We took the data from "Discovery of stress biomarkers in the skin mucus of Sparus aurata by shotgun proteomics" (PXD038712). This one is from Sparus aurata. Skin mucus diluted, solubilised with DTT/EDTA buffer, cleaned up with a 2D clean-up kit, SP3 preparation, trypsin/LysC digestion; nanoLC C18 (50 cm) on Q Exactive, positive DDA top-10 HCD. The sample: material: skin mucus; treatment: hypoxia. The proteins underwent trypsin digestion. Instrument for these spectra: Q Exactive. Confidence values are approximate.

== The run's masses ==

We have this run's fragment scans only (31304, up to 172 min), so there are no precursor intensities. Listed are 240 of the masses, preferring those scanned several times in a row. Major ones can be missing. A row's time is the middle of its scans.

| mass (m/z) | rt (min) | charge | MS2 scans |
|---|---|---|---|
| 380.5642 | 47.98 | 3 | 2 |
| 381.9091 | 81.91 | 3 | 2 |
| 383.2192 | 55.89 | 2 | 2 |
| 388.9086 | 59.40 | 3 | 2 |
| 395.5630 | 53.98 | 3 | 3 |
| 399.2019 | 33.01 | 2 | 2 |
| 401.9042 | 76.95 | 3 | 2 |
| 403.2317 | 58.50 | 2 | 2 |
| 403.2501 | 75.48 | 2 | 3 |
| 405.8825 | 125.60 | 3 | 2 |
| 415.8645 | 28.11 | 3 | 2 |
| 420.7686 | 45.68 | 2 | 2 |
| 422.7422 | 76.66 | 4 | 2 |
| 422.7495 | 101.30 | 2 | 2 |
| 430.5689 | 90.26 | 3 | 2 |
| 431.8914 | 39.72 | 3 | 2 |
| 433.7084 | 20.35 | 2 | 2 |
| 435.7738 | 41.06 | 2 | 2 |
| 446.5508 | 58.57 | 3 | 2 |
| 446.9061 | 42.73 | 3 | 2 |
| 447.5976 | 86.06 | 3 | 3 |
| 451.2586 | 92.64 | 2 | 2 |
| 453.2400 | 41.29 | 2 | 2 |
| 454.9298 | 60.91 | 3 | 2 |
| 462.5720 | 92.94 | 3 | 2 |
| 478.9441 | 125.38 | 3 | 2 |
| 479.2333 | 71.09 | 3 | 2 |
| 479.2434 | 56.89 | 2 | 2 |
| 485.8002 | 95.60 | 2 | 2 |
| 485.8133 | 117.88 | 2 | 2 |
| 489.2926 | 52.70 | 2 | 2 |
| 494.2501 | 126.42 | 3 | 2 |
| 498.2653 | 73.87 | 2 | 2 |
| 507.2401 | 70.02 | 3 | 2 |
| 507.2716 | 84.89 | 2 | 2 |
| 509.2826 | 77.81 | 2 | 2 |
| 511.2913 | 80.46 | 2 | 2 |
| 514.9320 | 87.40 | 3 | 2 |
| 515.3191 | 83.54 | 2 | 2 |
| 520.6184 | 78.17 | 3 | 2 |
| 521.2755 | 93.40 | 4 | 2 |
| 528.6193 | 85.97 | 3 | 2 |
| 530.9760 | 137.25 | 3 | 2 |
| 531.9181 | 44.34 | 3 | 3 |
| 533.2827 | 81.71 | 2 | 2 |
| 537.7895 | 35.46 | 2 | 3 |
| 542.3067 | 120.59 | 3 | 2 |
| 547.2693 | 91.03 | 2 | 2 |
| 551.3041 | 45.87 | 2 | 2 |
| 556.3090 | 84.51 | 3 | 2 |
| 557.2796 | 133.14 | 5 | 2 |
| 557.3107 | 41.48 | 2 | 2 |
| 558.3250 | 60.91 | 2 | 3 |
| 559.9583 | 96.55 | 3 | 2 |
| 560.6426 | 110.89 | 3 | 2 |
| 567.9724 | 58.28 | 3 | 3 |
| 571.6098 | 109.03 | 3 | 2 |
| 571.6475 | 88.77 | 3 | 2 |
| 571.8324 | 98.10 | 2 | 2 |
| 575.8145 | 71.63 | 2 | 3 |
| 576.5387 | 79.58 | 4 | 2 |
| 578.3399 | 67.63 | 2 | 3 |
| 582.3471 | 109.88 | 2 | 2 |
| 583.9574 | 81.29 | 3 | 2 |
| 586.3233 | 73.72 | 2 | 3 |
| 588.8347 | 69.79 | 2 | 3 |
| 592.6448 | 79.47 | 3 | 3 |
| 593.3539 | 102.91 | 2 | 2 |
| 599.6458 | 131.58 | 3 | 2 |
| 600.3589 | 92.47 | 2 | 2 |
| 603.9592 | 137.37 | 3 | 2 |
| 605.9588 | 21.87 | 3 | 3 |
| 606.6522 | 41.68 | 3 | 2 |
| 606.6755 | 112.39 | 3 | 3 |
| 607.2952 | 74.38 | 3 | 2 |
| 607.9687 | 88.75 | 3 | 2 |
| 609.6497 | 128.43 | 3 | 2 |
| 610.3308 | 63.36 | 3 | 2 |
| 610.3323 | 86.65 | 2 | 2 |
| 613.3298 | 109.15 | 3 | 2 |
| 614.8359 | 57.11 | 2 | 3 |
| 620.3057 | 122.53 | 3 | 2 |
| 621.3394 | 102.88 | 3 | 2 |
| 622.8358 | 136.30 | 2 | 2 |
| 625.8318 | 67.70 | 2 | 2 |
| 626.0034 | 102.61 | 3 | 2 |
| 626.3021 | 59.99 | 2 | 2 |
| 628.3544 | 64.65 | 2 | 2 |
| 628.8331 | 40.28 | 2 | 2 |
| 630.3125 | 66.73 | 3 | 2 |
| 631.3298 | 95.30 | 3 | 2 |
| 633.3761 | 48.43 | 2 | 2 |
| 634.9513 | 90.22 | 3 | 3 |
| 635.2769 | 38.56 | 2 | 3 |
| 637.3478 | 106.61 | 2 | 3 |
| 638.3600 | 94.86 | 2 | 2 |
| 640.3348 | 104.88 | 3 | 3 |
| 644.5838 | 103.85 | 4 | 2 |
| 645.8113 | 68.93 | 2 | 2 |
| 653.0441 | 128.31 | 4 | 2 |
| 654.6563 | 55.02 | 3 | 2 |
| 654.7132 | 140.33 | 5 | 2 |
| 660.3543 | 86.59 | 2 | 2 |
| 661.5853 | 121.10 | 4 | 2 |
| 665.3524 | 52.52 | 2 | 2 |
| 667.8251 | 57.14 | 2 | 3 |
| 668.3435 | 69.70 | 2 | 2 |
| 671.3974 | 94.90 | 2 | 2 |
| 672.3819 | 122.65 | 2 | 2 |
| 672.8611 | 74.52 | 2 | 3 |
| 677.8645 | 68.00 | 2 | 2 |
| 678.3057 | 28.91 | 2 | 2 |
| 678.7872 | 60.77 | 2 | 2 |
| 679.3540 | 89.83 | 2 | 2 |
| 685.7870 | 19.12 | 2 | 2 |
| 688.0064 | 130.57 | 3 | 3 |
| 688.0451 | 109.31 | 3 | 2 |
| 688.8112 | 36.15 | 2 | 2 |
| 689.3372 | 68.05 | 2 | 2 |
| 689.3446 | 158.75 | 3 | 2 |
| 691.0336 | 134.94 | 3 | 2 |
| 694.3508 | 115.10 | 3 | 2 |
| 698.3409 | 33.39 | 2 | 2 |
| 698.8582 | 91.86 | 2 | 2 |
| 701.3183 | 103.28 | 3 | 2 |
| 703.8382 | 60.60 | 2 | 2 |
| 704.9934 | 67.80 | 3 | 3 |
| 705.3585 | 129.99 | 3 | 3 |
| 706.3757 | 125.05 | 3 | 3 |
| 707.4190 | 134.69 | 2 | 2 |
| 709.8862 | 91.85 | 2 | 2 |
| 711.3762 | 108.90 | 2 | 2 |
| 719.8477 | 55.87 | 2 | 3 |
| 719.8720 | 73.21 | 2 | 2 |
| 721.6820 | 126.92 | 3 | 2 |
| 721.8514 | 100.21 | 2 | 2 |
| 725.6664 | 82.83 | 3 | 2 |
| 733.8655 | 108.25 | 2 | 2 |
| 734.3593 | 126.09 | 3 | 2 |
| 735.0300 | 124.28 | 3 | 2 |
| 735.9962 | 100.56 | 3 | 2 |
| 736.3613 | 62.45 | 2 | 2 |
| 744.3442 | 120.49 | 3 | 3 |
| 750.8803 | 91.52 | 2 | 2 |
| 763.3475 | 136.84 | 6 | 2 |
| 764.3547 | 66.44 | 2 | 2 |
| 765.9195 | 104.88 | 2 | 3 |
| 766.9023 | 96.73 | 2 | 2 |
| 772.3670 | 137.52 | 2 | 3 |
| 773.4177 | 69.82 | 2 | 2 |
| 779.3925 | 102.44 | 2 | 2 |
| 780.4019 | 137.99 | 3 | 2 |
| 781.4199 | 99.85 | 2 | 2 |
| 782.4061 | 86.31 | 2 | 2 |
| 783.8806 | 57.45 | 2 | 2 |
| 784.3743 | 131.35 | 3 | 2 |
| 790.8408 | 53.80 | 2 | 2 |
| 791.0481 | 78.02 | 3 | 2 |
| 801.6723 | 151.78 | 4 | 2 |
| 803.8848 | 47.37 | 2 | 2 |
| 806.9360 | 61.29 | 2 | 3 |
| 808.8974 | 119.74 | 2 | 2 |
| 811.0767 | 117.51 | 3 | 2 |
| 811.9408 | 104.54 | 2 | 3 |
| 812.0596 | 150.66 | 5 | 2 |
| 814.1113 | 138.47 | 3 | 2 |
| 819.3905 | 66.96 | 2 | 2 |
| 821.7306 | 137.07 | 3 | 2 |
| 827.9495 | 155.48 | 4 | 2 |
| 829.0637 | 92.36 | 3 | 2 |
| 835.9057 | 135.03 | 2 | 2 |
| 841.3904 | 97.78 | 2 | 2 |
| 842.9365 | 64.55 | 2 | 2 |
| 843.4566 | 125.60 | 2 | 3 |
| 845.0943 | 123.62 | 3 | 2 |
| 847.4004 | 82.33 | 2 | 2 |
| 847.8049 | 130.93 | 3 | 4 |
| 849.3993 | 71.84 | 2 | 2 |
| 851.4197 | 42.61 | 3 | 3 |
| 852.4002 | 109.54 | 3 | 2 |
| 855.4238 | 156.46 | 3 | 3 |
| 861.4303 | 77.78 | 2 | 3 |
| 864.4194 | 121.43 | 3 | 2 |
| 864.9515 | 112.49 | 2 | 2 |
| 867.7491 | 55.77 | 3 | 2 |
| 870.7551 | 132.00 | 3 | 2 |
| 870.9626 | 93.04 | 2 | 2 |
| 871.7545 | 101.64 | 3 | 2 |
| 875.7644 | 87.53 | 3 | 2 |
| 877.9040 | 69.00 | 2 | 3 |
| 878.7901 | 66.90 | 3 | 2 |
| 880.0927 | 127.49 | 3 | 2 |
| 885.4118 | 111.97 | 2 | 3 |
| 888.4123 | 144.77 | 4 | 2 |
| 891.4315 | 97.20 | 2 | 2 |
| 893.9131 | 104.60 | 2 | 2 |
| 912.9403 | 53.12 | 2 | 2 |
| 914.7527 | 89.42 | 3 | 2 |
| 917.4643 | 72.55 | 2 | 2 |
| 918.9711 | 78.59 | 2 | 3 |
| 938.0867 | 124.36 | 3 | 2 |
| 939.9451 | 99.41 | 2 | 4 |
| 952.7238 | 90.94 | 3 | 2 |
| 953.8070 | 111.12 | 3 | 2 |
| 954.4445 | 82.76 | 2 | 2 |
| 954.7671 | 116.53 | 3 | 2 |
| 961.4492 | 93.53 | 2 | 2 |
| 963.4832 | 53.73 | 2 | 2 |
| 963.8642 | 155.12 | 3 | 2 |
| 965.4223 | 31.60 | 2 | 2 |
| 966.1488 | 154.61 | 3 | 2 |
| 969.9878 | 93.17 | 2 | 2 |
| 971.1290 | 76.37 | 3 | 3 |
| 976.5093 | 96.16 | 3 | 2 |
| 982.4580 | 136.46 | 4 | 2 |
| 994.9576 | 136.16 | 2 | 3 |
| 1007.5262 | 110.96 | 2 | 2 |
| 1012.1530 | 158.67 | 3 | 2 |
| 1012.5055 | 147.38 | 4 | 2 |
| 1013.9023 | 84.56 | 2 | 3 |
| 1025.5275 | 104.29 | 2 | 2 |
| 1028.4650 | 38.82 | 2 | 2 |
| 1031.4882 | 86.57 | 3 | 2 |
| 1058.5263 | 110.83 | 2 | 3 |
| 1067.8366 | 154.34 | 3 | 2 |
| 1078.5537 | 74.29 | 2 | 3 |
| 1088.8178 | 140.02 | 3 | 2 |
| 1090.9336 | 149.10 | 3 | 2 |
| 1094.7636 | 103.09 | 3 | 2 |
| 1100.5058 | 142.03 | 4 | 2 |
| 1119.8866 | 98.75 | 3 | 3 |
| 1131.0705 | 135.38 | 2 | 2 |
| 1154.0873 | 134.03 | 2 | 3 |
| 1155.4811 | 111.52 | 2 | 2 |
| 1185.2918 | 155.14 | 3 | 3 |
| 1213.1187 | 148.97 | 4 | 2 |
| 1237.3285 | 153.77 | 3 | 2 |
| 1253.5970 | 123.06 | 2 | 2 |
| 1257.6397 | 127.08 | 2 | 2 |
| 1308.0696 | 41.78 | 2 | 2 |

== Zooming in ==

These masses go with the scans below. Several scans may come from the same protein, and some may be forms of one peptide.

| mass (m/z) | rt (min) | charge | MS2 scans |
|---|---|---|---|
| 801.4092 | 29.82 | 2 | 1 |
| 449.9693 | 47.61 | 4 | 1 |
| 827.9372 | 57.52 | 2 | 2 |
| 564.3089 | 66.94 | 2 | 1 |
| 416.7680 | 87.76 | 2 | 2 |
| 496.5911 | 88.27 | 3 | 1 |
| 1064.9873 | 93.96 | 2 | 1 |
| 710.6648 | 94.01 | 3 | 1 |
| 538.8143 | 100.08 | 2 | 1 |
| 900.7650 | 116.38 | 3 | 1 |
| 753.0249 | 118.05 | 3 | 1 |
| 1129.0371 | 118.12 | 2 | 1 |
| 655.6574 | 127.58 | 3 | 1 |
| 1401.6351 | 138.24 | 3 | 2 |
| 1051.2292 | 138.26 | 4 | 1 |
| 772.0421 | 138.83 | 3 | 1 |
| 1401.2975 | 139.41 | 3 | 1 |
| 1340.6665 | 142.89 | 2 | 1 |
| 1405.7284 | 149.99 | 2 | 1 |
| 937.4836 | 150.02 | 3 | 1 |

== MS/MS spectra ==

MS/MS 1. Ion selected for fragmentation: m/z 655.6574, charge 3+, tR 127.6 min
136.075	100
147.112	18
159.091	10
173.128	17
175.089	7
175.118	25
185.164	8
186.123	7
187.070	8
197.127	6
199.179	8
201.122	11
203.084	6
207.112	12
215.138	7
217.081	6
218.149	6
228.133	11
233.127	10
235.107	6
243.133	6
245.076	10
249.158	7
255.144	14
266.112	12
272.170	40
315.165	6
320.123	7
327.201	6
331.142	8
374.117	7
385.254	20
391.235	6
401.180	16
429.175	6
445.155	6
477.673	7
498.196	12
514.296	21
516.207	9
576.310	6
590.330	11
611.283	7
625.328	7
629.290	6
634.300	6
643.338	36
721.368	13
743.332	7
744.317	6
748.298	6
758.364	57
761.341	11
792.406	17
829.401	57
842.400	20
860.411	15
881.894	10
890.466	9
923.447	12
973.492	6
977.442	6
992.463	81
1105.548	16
Putative peptide: EGPYSINVLYADEEIPR - 99%
Protein: Filamin A (flna, A0A671TL89)
Marked peaks: [(175.118, "y1"), (272.170, "y2"), (385.254, "y3"), (514.296, "y4"), (643.338, "y5"), (758.364, "y6"), (829.401, "y7"), (992.463, "y8"), (1105.548, "y9"), (187.070, "b2"), (761.341, "b7"), (860.411, "b8"), (973.492, "b9"), (255.144, "y2-NH3"), (625.328, "y5-H2O"), (266.112, "b3-H2O"), (429.175, "b4-H2O"), (516.207, "b5-H2O"), (629.290, "b6-H2O"), (743.332, "b7-H2O"), (744.317, "b7-NH3"), (842.400, "b8-H2O"), (173.128, "int(SI-CO)"), (201.122, "int(SI)"), (207.112, "int(YA-CO)"), (215.138, "int(EI-CO)"), (217.081, "int(DE-CO)"), (228.133, "int(IN)"), (235.107, "int(YA)"), (243.133, "int(EI)"), (245.076, "int(DE)"), (315.165, "int(SIN)"), (327.201, "int(INV)"), (374.117, "int(DEE)"), (445.155, "int(ADEE)"), (136.075, "imm(Y)")]

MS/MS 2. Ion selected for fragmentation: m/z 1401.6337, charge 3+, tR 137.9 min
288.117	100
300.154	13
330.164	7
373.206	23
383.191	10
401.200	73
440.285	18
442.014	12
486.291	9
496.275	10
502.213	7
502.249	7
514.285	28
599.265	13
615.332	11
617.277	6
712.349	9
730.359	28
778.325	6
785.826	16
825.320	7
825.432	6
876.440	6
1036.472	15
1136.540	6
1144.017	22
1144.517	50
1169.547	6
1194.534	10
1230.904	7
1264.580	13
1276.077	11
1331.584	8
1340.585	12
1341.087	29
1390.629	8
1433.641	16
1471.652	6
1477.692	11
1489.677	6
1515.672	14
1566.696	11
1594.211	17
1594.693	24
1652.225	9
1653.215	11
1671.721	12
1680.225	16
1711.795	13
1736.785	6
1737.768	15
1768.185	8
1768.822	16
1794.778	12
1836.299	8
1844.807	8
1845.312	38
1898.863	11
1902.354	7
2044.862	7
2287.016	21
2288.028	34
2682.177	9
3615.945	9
Putative peptide: TDALITDLGDGTYSVEYTPYEEGPHNVEVC[+57.0215]YEGSPVPK as its M+1 isotope - 50%
Protein: Filamin A (flna, A0A671TL89), if the peptide is right
Marked peaks: [(440.285, "y4"), (876.440, "y8"), (1036.472, "y9"), (1264.580, "y11"), (1477.692, "y13"), (1711.795, "y15"), (1768.822, "y16"), (2287.016, "y20"), (1144.017, "y20 2+"), (1194.534, "y21 2+"), (1276.077, "y22 2+"), (1340.585, "y23 2+"), (1433.641, "y25 2+"), (1594.211, "y28 2+"), (1680.225, "y30 2+"), (1736.785, "y31 2+"), (1844.807, "y33 2+"), (288.117, "b3"), (401.200, "b4"), (514.285, "b5"), (615.332, "b6"), (730.359, "b7"), (1331.584, "y23-H2O 2+"), (1671.721, "y30-NH3 2+"), (1836.299, "y33-NH3 2+"), (383.191, "b4-H2O"), (496.275, "b5-H2O"), (712.349, "b7-H2O"), (825.432, "b8-H2O"), (373.206, "a4"), (486.291, "a5"), (300.154, "int(DAL)"), (330.164, "int(ITD)"), (1144.517, "y20 2+ 13C"), (1341.087, "y23 2+ 13C"), (1845.312, "y33 2+ 13C"), (2288.028, "y20 13C")]

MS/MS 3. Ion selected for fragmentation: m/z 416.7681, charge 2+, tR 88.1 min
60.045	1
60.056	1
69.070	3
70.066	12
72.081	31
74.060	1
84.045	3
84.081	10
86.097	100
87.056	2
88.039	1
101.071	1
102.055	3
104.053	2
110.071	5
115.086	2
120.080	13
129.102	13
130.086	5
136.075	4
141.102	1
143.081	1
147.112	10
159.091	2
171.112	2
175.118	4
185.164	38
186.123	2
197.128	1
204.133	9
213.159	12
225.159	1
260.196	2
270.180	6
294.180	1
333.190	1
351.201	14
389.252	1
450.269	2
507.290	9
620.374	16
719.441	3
Putative peptide: IVIGVFGK - 99%
Protein: Peptidyl-prolyl cis-trans isomerase (PPIB, A0A671WUB1)
Marked peaks: [(147.112, "y1"), (204.133, "y2"), (351.201, "y3"), (450.269, "y4"), (507.290, "y5"), (620.374, "y6"), (719.441, "y7"), (213.159, "b2"), (129.102, "y1-H2O"), (130.086, "y1-NH3"), (186.123, "y2-H2O"), (333.190, "y3-H2O"), (185.164, "a2"), (171.112, "int(IG)"), (270.180, "int(VIG)"), (72.081, "imm(V)"), (84.081, "imm(K-NH3)"), (86.097, "imm(L/I)"), (120.080, "imm(F)")]

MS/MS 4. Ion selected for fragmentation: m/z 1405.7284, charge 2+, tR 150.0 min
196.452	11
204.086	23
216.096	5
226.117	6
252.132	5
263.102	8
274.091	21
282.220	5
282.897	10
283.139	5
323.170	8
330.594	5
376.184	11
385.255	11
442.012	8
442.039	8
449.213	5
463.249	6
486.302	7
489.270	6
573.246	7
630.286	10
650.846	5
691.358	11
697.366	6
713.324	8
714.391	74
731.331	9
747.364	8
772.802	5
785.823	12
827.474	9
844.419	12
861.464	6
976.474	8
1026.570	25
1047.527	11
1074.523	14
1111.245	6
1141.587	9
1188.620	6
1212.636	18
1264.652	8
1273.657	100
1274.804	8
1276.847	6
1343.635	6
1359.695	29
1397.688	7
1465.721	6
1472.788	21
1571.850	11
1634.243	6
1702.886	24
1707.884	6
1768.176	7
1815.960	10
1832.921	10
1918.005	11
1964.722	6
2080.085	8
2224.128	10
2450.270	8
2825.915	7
Putative peptide: YTPPGAGSYTIMVLFADQAIPMTPIR - 90%
Protein: Filamin A (flna, A0A671TL89)
Marked peaks: [(385.255, "y3"), (486.302, "y4"), (714.391, "y6"), (827.474, "y7"), (1026.570, "y9"), (1141.587, "y10"), (1212.636, "y11"), (1359.695, "y12"), (1472.788, "y13"), (1571.850, "y14"), (1702.886, "y15"), (1815.960, "y16"), (2080.085, "y18"), (2224.128, "y20"), (1273.657, "y24 2+"), (731.331, "b8"), (697.366, "y6-NH3"), (1264.652, "y24-H2O 2+"), (713.324, "b8-H2O"), (216.096, "int(AGS)"), (226.117, "int(PGA)"), (252.132, "int(PPG)"), (283.139, "int(PGAG)"), (323.170, "int(PPGA)")]

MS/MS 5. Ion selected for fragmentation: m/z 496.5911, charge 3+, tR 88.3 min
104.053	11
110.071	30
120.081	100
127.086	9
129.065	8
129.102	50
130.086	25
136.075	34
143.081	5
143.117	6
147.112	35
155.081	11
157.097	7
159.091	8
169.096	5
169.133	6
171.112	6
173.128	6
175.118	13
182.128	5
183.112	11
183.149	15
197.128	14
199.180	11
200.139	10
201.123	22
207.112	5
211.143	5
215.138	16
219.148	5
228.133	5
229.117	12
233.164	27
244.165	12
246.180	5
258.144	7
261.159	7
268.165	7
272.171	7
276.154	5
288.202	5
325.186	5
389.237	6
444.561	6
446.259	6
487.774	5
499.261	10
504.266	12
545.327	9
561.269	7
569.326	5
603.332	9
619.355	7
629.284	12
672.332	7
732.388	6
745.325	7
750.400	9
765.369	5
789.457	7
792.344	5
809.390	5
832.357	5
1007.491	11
Putative peptide: VGPLNPTHGFSSFK - 90%
Protein: Soluble calcium-activated nucleotidase 1 (CANT1, A0A671YTD1)
Marked peaks: [(147.112, "y1"), (672.332, "y6"), (809.390, "y7"), (1007.491, "y9"), (561.269, "y10 2+"), (444.561, "y12 3+"), (157.097, "b2"), (130.086, "y1-NH3"), (129.102, "a2"), (268.165, "int(GPL)"), (325.186, "int(PLN)"), (110.071, "imm(H)"), (120.081, "imm(F)")]
Looks chimeric with: ELFVDLEK, 2+, precursor 496.77. Ions: y2 276.154, y3 389.237, y4 504.266, y5 603.332, y6 750.400

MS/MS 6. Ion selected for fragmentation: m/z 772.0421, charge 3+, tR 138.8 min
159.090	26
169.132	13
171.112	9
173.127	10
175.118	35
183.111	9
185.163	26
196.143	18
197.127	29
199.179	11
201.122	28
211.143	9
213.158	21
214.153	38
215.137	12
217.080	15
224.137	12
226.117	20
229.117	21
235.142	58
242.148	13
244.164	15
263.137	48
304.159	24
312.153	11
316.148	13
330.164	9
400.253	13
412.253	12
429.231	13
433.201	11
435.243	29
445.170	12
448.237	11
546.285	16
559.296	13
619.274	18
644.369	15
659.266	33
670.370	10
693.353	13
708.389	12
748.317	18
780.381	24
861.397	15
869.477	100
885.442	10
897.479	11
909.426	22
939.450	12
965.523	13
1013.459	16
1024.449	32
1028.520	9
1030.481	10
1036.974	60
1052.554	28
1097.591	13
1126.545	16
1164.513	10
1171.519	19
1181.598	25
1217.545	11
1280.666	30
Putative peptide: QLPFRSDEGLFDESFIEER - 90%
Protein: Sorting nexin 12 (SNX12, A0A671VAL4)
Marked peaks: [(175.118, "y1"), (304.159, "y2"), (433.201, "y3"), (546.285, "y4"), (693.353, "y5"), (780.381, "y6"), (909.426, "y7"), (1024.449, "y8"), (1171.519, "y9"), (1036.974, "y17 2+"), (242.148, "b2"), (1030.481, "b9"), (224.137, "b2-H2O"), (1013.459, "b9-NH3"), (1126.545, "b10-NH3"), (214.153, "a2")]
Looks chimeric with: YVVESTGVFLSVDK, 2+, precursor 771.90. Ions: b2 263.137, y4 448.237, y6 708.389, y9 965.523, y10 1052.554, y11 1181.598, y12 1280.666

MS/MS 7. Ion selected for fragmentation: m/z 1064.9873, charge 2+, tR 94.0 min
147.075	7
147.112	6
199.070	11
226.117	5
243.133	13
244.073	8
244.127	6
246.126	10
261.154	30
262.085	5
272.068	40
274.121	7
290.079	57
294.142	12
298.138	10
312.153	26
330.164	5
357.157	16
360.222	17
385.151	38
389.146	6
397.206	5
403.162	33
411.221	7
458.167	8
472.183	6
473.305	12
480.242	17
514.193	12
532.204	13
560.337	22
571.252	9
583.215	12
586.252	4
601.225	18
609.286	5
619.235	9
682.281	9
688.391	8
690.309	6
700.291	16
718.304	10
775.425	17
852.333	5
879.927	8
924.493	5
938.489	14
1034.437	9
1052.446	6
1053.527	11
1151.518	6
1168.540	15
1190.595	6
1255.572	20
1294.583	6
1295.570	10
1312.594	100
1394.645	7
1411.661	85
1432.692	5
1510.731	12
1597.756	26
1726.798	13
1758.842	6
Putative peptide: EC[+57.0215]IESVVGSDDYSQSLVNK - 99%
Protein: Dynein light chain Tctex-type 1 (DYNLT3, A0A671Z065)
Marked peaks: [(147.112, "y1"), (261.154, "y2"), (360.222, "y3"), (473.305, "y4"), (560.337, "y5"), (688.391, "y6"), (775.425, "y7"), (938.489, "y8"), (1168.540, "y10"), (1255.572, "y11"), (1312.594, "y12"), (1411.661, "y13"), (1510.731, "y14"), (1597.756, "y15"), (1726.798, "y16"), (290.079, "b2"), (403.162, "b3"), (532.204, "b4"), (619.235, "b5"), (718.304, "b6"), (244.127, "y2-NH3"), (1151.518, "y10-NH3"), (1294.583, "y12-H2O"), (1295.570, "y12-NH3"), (1394.645, "y13-NH3"), (272.068, "b2-H2O"), (385.151, "b3-H2O"), (514.193, "b4-H2O"), (601.225, "b5-H2O"), (700.291, "b6-H2O"), (262.085, "a2"), (690.309, "a6"), (243.133, "int(IE)"), (246.126, "int(C[+57.0215]I-CO)"), (274.121, "int(C[+57.0215]I)"), (312.153, "int(IES-H2O)"), (330.164, "int(IES)")]

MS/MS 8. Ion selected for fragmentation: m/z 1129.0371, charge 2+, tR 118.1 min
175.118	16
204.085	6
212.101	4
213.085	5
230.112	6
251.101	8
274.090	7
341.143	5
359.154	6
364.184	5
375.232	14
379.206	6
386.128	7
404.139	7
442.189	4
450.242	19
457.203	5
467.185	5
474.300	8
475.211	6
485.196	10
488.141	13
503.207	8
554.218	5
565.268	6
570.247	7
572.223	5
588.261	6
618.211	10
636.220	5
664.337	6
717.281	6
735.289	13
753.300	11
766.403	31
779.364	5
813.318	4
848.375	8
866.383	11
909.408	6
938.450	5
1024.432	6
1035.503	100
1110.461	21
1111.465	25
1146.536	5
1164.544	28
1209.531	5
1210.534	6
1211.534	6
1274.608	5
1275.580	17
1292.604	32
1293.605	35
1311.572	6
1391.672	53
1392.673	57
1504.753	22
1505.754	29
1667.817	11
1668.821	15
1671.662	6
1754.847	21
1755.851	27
Putative peptide: DGSSGVSYIVQEPGDYEVSIR - 99%
Protein: Filamin A (flna, A0A671TL89)
Marked peaks: [(175.118, "y1"), (375.232, "y3"), (474.300, "y4"), (766.403, "y6"), (938.450, "y8"), (1035.503, "y9"), (1164.544, "y10"), (1292.604, "y11"), (1391.672, "y12"), (1504.753, "y13"), (1667.817, "y14"), (1754.847, "y15"), (404.139, "b5"), (503.207, "b6"), (753.300, "b8"), (866.383, "b9"), (1146.536, "y10-H2O"), (1275.580, "y11-NH3"), (386.128, "b5-H2O"), (485.196, "b6-H2O"), (572.223, "b7-H2O"), (735.289, "b8-H2O"), (848.375, "b9-H2O"), (475.211, "a6"), (251.101, "int(SY)"), (364.184, "int(SYI)"), (1293.605, "y11 13C"), (1392.673, "y12 13C"), (1505.754, "y13 13C"), (1668.821, "y14 13C"), (1755.851, "y15 13C")]
Looks chimeric with: QTETQPC[+57.0215]DDPVQAELDDETVSDEDVDAGFR, 3+, precursor 1127.81. Ions: b2 230.112, b3 359.154, y3 379.206, y4 450.242, y5 565.268, b5 588.261, y6 664.337, y7 779.364, y10 1110.461, y11 1209.531

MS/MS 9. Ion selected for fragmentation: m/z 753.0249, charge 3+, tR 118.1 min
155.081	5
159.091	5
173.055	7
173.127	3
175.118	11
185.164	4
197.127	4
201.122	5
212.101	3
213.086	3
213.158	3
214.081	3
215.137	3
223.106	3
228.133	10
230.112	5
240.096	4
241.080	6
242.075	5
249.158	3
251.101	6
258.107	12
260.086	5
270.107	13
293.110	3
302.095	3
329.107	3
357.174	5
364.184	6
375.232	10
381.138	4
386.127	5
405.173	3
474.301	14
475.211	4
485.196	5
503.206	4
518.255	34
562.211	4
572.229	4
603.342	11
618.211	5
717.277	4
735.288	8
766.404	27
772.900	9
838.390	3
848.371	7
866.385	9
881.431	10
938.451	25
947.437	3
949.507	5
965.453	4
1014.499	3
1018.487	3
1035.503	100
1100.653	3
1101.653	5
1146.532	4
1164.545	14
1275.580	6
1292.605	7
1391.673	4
The same neutral mass as scan 8, at another charge and at about the same time. The peaks in common include scan 8's y3, y4, y6, y8, y9, y10, y11 and y12.
Putative peptide: DGSSGVSYIVQEPGDYEVSIR - 99%
Protein: Filamin A (flna, A0A671TL89)
Marked peaks: [(175.118, "y1"), (375.232, "y3"), (474.301, "y4"), (603.342, "y5"), (766.404, "y6"), (881.431, "y7"), (938.451, "y8"), (1035.503, "y9"), (518.255, "y9 2+"), (1164.545, "y10"), (1292.605, "y11"), (1391.673, "y12"), (173.055, "b2"), (260.086, "b3"), (503.206, "b6"), (866.385, "b9"), (965.453, "b10"), (1146.532, "y10-H2O"), (1275.580, "y11-NH3"), (242.075, "b3-H2O"), (329.107, "b4-H2O"), (386.127, "b5-H2O"), (485.196, "b6-H2O"), (572.229, "b7-H2O"), (735.288, "b8-H2O"), (848.371, "b9-H2O"), (947.437, "b10-H2O"), (475.211, "a6"), (838.390, "a9"), (155.081, "int(PG)"), (173.127, "int(SI-CO)"), (185.164, "int(IV-CO)"), (201.122, "int(SI)"), (213.158, "int(IV)"), (223.106, "int(SY-CO)"), (228.133, "int(VQ)"), (230.112, "int(QE-CO)"), (240.096, "int(QE-H2O)"), (251.101, "int(SY)"), (258.107, "int(QE)"), (270.107, "int(PGD)"), (293.110, "int(YE)"), (357.174, "int(VQE)"), (364.184, "int(SYI)"), (562.211, "int(PGDYE)")]

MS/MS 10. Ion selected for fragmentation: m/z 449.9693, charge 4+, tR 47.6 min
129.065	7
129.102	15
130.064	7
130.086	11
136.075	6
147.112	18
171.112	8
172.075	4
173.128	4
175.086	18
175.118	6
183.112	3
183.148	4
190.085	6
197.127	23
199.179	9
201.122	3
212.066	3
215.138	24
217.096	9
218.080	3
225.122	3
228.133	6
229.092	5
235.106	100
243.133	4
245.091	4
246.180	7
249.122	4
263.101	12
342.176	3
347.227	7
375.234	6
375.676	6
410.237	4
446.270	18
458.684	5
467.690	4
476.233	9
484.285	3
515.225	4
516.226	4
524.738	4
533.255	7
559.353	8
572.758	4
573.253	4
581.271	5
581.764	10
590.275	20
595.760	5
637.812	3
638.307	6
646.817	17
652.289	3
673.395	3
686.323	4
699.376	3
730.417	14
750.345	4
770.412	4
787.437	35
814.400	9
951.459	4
Putative peptide: DFEIINNHDNTHTVK - 99%
Protein: Filamin A (flna, A0A671TL89)
Marked peaks: [(147.112, "y1"), (246.180, "y2"), (347.227, "y3"), (484.285, "y4"), (699.376, "y6"), (814.400, "y7"), (951.459, "y8"), (476.233, "y8 2+"), (533.255, "y9 2+"), (590.275, "y10 2+"), (646.817, "y11 2+"), (263.101, "b2"), (129.102, "y1-H2O"), (130.086, "y1-NH3"), (524.738, "y9-NH3 2+"), (581.271, "y10-H2O 2+"), (581.764, "y10-NH3 2+"), (637.812, "y11-H2O 2+"), (638.307, "y11-NH3 2+"), (245.091, "b2-H2O"), (235.106, "a2"), (173.128, "int(TV-CO)"), (183.112, "int(TV-H2O)"), (201.122, "int(TV)"), (215.138, "int(EI-CO)"), (225.122, "int(EI-H2O)"), (229.092, "int(NN)"), (243.133, "int(EI)")]
Looks chimeric with: LGGNLASIR, 2+, precursor 450.77. Ions: b2 171.112, y1 175.118, b3 228.133, b4 342.176, y3 375.234, y4 446.270, y5 559.353, y6 673.395, y7 730.417, y8 787.437

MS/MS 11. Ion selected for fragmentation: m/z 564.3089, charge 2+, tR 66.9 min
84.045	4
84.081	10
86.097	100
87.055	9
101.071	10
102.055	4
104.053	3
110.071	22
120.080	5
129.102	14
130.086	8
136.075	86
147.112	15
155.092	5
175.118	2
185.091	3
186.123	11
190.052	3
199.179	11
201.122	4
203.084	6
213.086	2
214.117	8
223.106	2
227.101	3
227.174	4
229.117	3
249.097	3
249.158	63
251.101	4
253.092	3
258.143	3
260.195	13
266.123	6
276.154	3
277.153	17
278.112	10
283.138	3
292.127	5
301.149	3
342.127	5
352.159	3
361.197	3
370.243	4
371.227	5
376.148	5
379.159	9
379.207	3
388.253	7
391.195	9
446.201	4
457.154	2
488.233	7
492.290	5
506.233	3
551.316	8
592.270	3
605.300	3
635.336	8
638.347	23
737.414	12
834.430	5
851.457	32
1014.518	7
Putative peptide: LYNVSYQLK - 99%
Protein: Filamin A (flna, A0A671TL89)
Marked peaks: [(147.112, "y1"), (260.195, "y2"), (388.253, "y3"), (551.316, "y4"), (638.347, "y5"), (737.414, "y6"), (851.457, "y7"), (1014.518, "y8"), (277.153, "b2"), (391.195, "b3"), (129.102, "y1-H2O"), (130.086, "y1-NH3"), (370.243, "y3-H2O"), (371.227, "y3-NH3"), (834.430, "y7-NH3"), (249.158, "a2"), (186.123, "int(NV-CO)"), (214.117, "int(NV)"), (223.106, "int(SY-CO)"), (251.101, "int(SY)"), (278.112, "int(YN)"), (283.138, "int(NVS-H2O)"), (292.127, "int(YQ)"), (301.149, "int(NVS)"), (379.159, "int(SYQ)"), (84.045, "imm(Q-NH3)"), (84.081, "imm(K-NH3)"), (86.097, "imm(L/I)"), (87.055, "imm(N)"), (101.071, "imm(Q)"), (136.075, "imm(Y)")]

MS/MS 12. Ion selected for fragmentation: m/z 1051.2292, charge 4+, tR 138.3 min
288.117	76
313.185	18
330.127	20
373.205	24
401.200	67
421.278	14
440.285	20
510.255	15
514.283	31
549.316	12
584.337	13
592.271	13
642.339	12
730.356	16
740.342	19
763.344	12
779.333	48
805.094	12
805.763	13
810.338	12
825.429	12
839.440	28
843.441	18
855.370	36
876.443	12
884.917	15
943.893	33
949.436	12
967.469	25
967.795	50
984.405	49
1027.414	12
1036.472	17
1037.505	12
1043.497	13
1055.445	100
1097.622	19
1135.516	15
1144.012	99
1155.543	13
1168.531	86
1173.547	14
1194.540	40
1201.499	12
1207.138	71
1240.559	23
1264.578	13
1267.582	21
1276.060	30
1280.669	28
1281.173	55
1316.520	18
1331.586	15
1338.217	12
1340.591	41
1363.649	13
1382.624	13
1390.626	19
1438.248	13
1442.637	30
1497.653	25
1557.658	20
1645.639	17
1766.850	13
Putative peptide: TDALITDLGDGTYSVEYTPYEEGPHNVEVC[+57.0215]YEGSPVPK - 90%
Protein: Filamin A (flna, A0A671TL89)
Marked peaks: [(440.285, "y4"), (584.337, "y6"), (876.443, "y8"), (1036.472, "y9"), (1264.578, "y11"), (1363.649, "y12"), (884.917, "y16 2+"), (949.436, "y17 2+"), (1144.012, "y20 2+"), (1194.540, "y21 2+"), (1276.060, "y22 2+"), (1340.591, "y23 2+"), (288.117, "b3"), (401.200, "b4"), (514.283, "b5"), (730.356, "b7"), (843.441, "b8"), (1173.547, "b12"), (1331.586, "y23-H2O 2+"), (825.429, "b8-H2O"), (1155.543, "b12-H2O"), (373.205, "a4")]

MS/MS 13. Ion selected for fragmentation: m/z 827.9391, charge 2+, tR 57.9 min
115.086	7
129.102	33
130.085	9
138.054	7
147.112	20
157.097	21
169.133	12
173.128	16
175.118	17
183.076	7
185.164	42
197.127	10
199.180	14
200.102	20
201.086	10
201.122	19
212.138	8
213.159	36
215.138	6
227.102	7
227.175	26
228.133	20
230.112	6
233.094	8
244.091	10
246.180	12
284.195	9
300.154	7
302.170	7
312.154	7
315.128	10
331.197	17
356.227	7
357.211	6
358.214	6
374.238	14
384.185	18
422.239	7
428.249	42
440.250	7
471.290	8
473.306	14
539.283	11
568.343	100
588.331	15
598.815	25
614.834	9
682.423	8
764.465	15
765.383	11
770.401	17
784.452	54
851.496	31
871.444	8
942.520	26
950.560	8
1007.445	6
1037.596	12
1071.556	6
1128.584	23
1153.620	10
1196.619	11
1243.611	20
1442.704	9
Putative peptide: IVAQDGEGTPVDVQVK - 99%
Protein: Filamin A (flna, A0A671TL89)
Marked peaks: [(147.112, "y1"), (246.180, "y2"), (374.238, "y3"), (473.306, "y4"), (588.331, "y5"), (784.452, "y7"), (942.520, "y9"), (1071.556, "y10"), (1128.584, "y11"), (1243.611, "y12"), (1442.704, "y14"), (213.159, "b2"), (284.195, "b3"), (129.102, "y1-H2O"), (130.085, "y1-NH3"), (356.227, "y3-H2O"), (357.211, "y3-NH3"), (185.164, "a2"), (244.091, "int(GEG)"), (312.154, "int(PVD)"), (315.128, "int(AQD)"), (539.283, "int(PVDVQ)")]

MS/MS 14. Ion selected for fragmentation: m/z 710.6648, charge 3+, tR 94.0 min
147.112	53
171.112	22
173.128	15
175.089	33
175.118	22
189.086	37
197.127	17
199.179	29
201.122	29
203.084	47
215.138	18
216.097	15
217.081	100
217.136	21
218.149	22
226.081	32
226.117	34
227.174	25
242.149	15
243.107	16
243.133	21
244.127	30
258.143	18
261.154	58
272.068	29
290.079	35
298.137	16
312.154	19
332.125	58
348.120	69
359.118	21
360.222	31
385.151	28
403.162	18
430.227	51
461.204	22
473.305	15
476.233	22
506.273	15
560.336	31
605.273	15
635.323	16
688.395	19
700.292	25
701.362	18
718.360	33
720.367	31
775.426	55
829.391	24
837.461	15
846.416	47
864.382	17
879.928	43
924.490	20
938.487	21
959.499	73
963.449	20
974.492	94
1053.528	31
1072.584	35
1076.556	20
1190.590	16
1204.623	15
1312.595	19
Putative peptide: EC[+57.0215]IESVVGSDDYSQSLVNK as its M+1 isotope - 99%
Protein: Dynein light chain Tctex-type 1 (DYNLT3, A0A671Z065)
Marked peaks: [(147.112, "y1"), (261.154, "y2"), (360.222, "y3"), (473.305, "y4"), (560.336, "y5"), (688.395, "y6"), (775.426, "y7"), (938.487, "y8"), (1312.595, "y12"), (290.079, "b2"), (403.162, "b3"), (244.127, "y2-NH3"), (272.068, "b2-H2O"), (385.151, "b3-H2O"), (700.292, "b6-H2O")]

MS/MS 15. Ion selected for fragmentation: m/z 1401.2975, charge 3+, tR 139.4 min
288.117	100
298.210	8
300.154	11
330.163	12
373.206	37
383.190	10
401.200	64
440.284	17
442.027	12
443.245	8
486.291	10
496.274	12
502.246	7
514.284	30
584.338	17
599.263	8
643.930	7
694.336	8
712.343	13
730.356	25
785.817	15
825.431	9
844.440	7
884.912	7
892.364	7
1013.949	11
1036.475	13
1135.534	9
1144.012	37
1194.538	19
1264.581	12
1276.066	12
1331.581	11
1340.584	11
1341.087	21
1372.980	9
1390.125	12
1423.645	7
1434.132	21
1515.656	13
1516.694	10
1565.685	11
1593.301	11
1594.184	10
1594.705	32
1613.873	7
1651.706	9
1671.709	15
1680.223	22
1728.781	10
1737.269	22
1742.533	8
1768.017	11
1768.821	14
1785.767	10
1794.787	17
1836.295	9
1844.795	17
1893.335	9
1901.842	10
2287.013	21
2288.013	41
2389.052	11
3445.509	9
Same neutral mass as scan 12, in a different charge state. The peaks in common include that scan's y6, y9, y11, y16 2+, y20 2+, y21 2+, y22 2+ and y23 2+.
Putative peptide: TDALITDLGDGTYSVEYTPYEEGPHNVEVC[+57.0215]YEGSPVPK - 90%
Protein: Filamin A (flna, A0A671TL89)
Marked peaks: [(440.284, "y4"), (584.338, "y6"), (1036.475, "y9"), (1135.534, "y10"), (1264.581, "y11"), (1768.821, "y16"), (884.912, "y16 2+"), (1013.949, "y18 2+"), (2287.013, "y20"), (1144.012, "y20 2+"), (1194.538, "y21 2+"), (1276.066, "y22 2+"), (1340.584, "y23 2+"), (1390.125, "y24 2+"), (1565.685, "y27 2+"), (1594.184, "y28 2+"), (1651.706, "y29 2+"), (1680.223, "y30 2+"), (1844.795, "y33 2+"), (288.117, "b3"), (401.200, "b4"), (514.284, "b5"), (730.356, "b7"), (1423.645, "b14"), (1331.581, "y23-H2O 2+"), (1671.709, "y30-NH3 2+"), (1785.767, "y32-NH3 2+"), (1836.295, "y33-NH3 2+"), (383.190, "b4-H2O"), (496.274, "b5-H2O"), (712.343, "b7-H2O"), (825.431, "b8-H2O"), (373.206, "a4"), (486.291, "a5"), (298.210, "int(ALI)"), (300.154, "int(DAL)"), (330.163, "int(ITD)"), (443.245, "int(LITD)"), (1341.087, "y23 2+ 13C"), (2288.013, "y20 13C")]

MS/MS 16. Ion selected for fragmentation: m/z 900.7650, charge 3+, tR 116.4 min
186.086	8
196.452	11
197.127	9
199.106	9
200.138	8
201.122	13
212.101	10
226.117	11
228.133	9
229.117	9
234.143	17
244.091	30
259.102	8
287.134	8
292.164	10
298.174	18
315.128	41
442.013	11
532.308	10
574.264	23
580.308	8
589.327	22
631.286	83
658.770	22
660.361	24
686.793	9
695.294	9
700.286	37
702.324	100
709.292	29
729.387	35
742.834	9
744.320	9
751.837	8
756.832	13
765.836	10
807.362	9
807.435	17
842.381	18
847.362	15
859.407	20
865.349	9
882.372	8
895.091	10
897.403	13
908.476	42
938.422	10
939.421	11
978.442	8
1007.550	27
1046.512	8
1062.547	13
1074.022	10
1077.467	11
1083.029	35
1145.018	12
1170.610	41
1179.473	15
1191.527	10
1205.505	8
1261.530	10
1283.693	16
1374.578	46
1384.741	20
Putative peptide: C[+39.9949]TYKPTMEGQHTIYVTFAGGQISK - 70%
Protein: Filamin A (flna, A0A671TL89), if the peptide is right
Marked peaks: [(234.143, "y2"), (532.308, "y5"), (589.327, "y6"), (660.361, "y7"), (807.435, "y8"), (908.476, "y9"), (1007.550, "y10"), (1170.610, "y11"), (1283.693, "y12"), (1384.741, "y13"), (1083.029, "y20 2+"), (865.349, "b7"), (1179.473, "b10"), (658.770, "b11 2+"), (709.292, "b12 2+"), (765.836, "b13 2+"), (847.362, "b14 2+"), (1074.022, "y20-H2O 2+"), (700.286, "b12-H2O 2+"), (756.832, "b13-H2O 2+"), (938.422, "b16-H2O 2+"), (895.091, "p-NH3 3+"), (186.086, "int(AGG)"), (315.128, "int(EGQ)")]

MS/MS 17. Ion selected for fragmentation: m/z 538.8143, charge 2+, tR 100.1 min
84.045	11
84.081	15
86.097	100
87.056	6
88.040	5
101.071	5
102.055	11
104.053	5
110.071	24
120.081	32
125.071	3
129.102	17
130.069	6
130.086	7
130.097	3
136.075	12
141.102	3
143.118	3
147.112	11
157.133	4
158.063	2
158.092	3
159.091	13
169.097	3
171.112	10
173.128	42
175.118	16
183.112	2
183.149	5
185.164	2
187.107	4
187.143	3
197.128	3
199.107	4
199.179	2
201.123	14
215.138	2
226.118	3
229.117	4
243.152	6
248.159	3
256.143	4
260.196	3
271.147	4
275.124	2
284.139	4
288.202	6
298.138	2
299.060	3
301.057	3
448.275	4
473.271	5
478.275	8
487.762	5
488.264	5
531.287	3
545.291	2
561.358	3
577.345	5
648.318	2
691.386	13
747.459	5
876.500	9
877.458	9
Putative peptide: SIESVISTLK - 99%
Protein: Dystonin (DST, A0A671WQE1)
Marked peaks: [(147.112, "y1"), (260.196, "y2"), (448.275, "y4"), (561.358, "y5"), (747.459, "y7"), (876.500, "y8"), (201.123, "b2"), (129.102, "y1-H2O"), (130.086, "y1-NH3"), (183.112, "b2-H2O"), (173.128, "a2"), (84.045, "imm(E-H2O)"), (84.081, "imm(K-NH3)"), (86.097, "imm(L/I)"), (102.055, "imm(E)")]

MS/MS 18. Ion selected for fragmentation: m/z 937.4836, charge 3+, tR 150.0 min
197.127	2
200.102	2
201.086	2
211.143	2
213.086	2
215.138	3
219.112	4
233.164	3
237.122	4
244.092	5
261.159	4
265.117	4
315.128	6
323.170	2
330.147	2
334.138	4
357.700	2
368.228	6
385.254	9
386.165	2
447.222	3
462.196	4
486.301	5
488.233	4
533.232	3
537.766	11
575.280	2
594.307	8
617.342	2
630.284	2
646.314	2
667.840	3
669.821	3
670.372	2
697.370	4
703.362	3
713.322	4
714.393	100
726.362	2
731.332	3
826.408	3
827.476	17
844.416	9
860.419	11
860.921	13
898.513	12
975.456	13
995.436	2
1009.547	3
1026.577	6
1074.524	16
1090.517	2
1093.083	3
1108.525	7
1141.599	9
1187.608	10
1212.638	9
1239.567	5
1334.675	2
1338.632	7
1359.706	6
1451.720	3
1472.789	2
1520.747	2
The same neutral mass as scan 4, in a different charge state and at about the same time. Shared peaks include scan 4's y4, y6, y7, y9, y10, y11, y12 and y13.
Putative peptide: YTPPGAGSYTIMVLFADQAIPMTPIR - 99%
Protein: Filamin A (flna, A0A671TL89)
Marked peaks: [(385.254, "y3"), (486.301, "y4"), (617.342, "y5"), (714.393, "y6"), (357.700, "y6 2+"), (827.476, "y7"), (898.513, "y8"), (1026.577, "y9"), (1141.599, "y10"), (1212.638, "y11"), (1359.706, "y12"), (1472.789, "y13"), (265.117, "b2"), (731.332, "b8"), (995.436, "b10"), (1108.525, "b11"), (1239.567, "b12"), (1338.632, "b13"), (1451.720, "b14"), (368.228, "y3-NH3"), (697.370, "y6-NH3"), (1009.547, "y9-NH3"), (713.322, "b8-H2O"), (1090.517, "b11-H2O"), (237.122, "a2"), (197.127, "int(TI-H2O)"), (200.102, "int(QA)"), (211.143, "int(IP)"), (215.138, "int(TI)"), (219.112, "int(FA)"), (233.164, "int(LF-CO)"), (244.092, "int(DQ)"), (261.159, "int(LF)"), (315.128, "int(ADQ)"), (323.170, "int(PPGA)"), (330.147, "int(PMT)"), (334.138, "int(FAD)"), (386.165, "int(ADQA)"), (447.222, "int(LFAD)"), (462.196, "int(FADQ)"), (533.232, "int(PGAGSY)")]

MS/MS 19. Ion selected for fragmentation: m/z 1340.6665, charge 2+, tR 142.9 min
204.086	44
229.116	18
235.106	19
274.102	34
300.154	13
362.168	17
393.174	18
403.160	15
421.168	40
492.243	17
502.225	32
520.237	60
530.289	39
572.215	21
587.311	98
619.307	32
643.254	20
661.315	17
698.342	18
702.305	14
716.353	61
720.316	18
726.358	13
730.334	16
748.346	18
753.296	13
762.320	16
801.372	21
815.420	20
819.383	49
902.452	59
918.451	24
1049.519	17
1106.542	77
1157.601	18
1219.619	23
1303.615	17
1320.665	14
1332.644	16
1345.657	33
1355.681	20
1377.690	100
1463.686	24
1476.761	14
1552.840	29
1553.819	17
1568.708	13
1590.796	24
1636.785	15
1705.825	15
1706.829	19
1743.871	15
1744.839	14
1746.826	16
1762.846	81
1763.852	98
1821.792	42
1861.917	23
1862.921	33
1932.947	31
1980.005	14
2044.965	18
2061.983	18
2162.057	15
Putative peptide: SADFVVEAVGDNVGTLGFSVEGPSQAK - 90%
Protein: Filamin A (flna, A0A671TL89)
Marked peaks: [(530.289, "y5"), (587.311, "y6"), (716.353, "y7"), (815.420, "y8"), (902.452, "y9"), (1049.519, "y10"), (1106.542, "y11"), (1219.619, "y12"), (1320.665, "y13"), (1377.690, "y14"), (1476.761, "y15"), (1590.796, "y16"), (1705.825, "y17"), (1762.846, "y18"), (1861.917, "y19"), (1932.947, "y20"), (2061.983, "y21"), (274.102, "b3"), (421.168, "b4"), (520.237, "b5"), (619.307, "b6"), (748.346, "b7"), (819.383, "b8"), (918.451, "b9"), (1303.615, "b13"), (698.342, "y7-H2O"), (1744.839, "y18-H2O"), (2044.965, "y21-NH3"), (403.160, "b4-H2O"), (502.225, "b5-H2O"), (730.334, "b7-H2O"), (801.372, "b8-H2O"), (393.174, "a4"), (492.243, "a5"), (229.116, "int(VE)"), (235.106, "int(FS)"), (300.154, "int(VEA)"), (362.168, "int(DFV)"), (1706.829, "y17 13C"), (1763.852, "y18 13C"), (1862.921, "y19 13C")]

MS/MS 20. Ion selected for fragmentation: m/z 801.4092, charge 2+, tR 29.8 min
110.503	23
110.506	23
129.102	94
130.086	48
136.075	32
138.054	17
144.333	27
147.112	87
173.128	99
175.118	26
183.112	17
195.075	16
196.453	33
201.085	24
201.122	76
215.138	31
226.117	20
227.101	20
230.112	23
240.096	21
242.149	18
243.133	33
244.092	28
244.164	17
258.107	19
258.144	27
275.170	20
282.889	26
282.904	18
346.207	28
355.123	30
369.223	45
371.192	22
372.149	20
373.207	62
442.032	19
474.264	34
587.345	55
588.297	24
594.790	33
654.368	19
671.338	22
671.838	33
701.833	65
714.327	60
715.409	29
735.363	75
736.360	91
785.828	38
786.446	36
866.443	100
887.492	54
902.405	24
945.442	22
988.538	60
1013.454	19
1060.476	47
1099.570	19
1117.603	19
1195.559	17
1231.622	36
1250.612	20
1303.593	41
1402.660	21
Putative peptide: LEQDQTTAQLQAQK - 99%
Protein: Dystonin (DST, A0A671WQE1)
Marked peaks: [(147.112, "y1"), (275.170, "y2"), (346.207, "y3"), (474.264, "y4"), (587.345, "y5"), (715.409, "y6"), (786.446, "y7"), (887.492, "y8"), (988.538, "y9"), (1231.622, "y11"), (243.133, "b2"), (371.192, "b3"), (129.102, "y1-H2O"), (130.086, "y1-NH3"), (258.144, "y2-NH3"), (1099.570, "y10-NH3"), (671.338, "y12-H2O 2+"), (215.138, "a2"), (372.149, "int(QDQ)"), (671.838, "y12-H2O 2+ 13C")]

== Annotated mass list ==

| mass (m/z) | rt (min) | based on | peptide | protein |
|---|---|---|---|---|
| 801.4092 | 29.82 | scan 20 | LEQDQTTAQLQAQK | DST |
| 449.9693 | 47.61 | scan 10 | DFEIINNHDNTHTVK | flna |
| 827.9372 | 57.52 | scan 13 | IVAQDGEGTPVDVQVK | flna |
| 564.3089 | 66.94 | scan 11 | LYNVSYQLK | flna |
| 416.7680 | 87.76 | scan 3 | IVIGVFGK | PPIB |
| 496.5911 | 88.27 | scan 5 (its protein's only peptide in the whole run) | VGPLNPTHGFSSFK | CANT1 (rests on one peptide) |
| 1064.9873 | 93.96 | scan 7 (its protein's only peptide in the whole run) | EC[+57.0215]IESVVGSDDYSQSLVNK | DYNLT3 (rests on one peptide) |
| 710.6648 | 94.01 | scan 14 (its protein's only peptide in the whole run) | EC[+57.0215]IESVVGSDDYSQSLVNK as its M+1 isotope | DYNLT3 (rests on one peptide) |
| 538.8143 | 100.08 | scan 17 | SIESVISTLK | DST |
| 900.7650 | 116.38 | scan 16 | C[+39.9949]TYKPTMEGQHTIYVTFAGGQISK (uncertain) | flna, if the peptide is right |
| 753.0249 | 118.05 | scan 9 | DGSSGVSYIVQEPGDYEVSIR | flna |
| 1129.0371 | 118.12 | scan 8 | DGSSGVSYIVQEPGDYEVSIR | flna |
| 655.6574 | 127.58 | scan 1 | EGPYSINVLYADEEIPR | flna |
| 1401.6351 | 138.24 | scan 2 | TDALITDLGDGTYSVEYTPYEEGPHNVEVC[+57.0215]YEGSPVPK as its M+1 isotope (only a guess) | flna, if the peptide is right |
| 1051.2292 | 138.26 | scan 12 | TDALITDLGDGTYSVEYTPYEEGPHNVEVC[+57.0215]YEGSPVPK | flna |
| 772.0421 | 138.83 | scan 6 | QLPFRSDEGLFDESFIEER | SNX12 |
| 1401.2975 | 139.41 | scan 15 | TDALITDLGDGTYSVEYTPYEEGPHNVEVC[+57.0215]YEGSPVPK | flna |
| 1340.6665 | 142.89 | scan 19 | SADFVVEAVGDNVGTLGFSVEGPSQAK | flna |
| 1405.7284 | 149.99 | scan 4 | YTPPGAGSYTIMVLFADQAIPMTPIR | flna |
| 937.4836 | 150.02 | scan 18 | YTPPGAGSYTIMVLFADQAIPMTPIR | flna |

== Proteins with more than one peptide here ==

- Scans 1, 4, 8, 9, 10, 11, 12, 13, 15, 18 and 19: 8 peptides of Filamin A (flna, A0A671TL89). These scans cover residues 595-621, 711-726, 840-865, 924-938, 1238-1275, 1448-1464, 2207-2227 and 2528-2536 of its 2561 residues. Scans 2 and 16 may belong here too.
- Scans 17 and 20: 2 peptides of Dystonin (DST, A0A671WQE1). These scans cover residues 1384-1393 and 4545-4558 of its 6286 residues.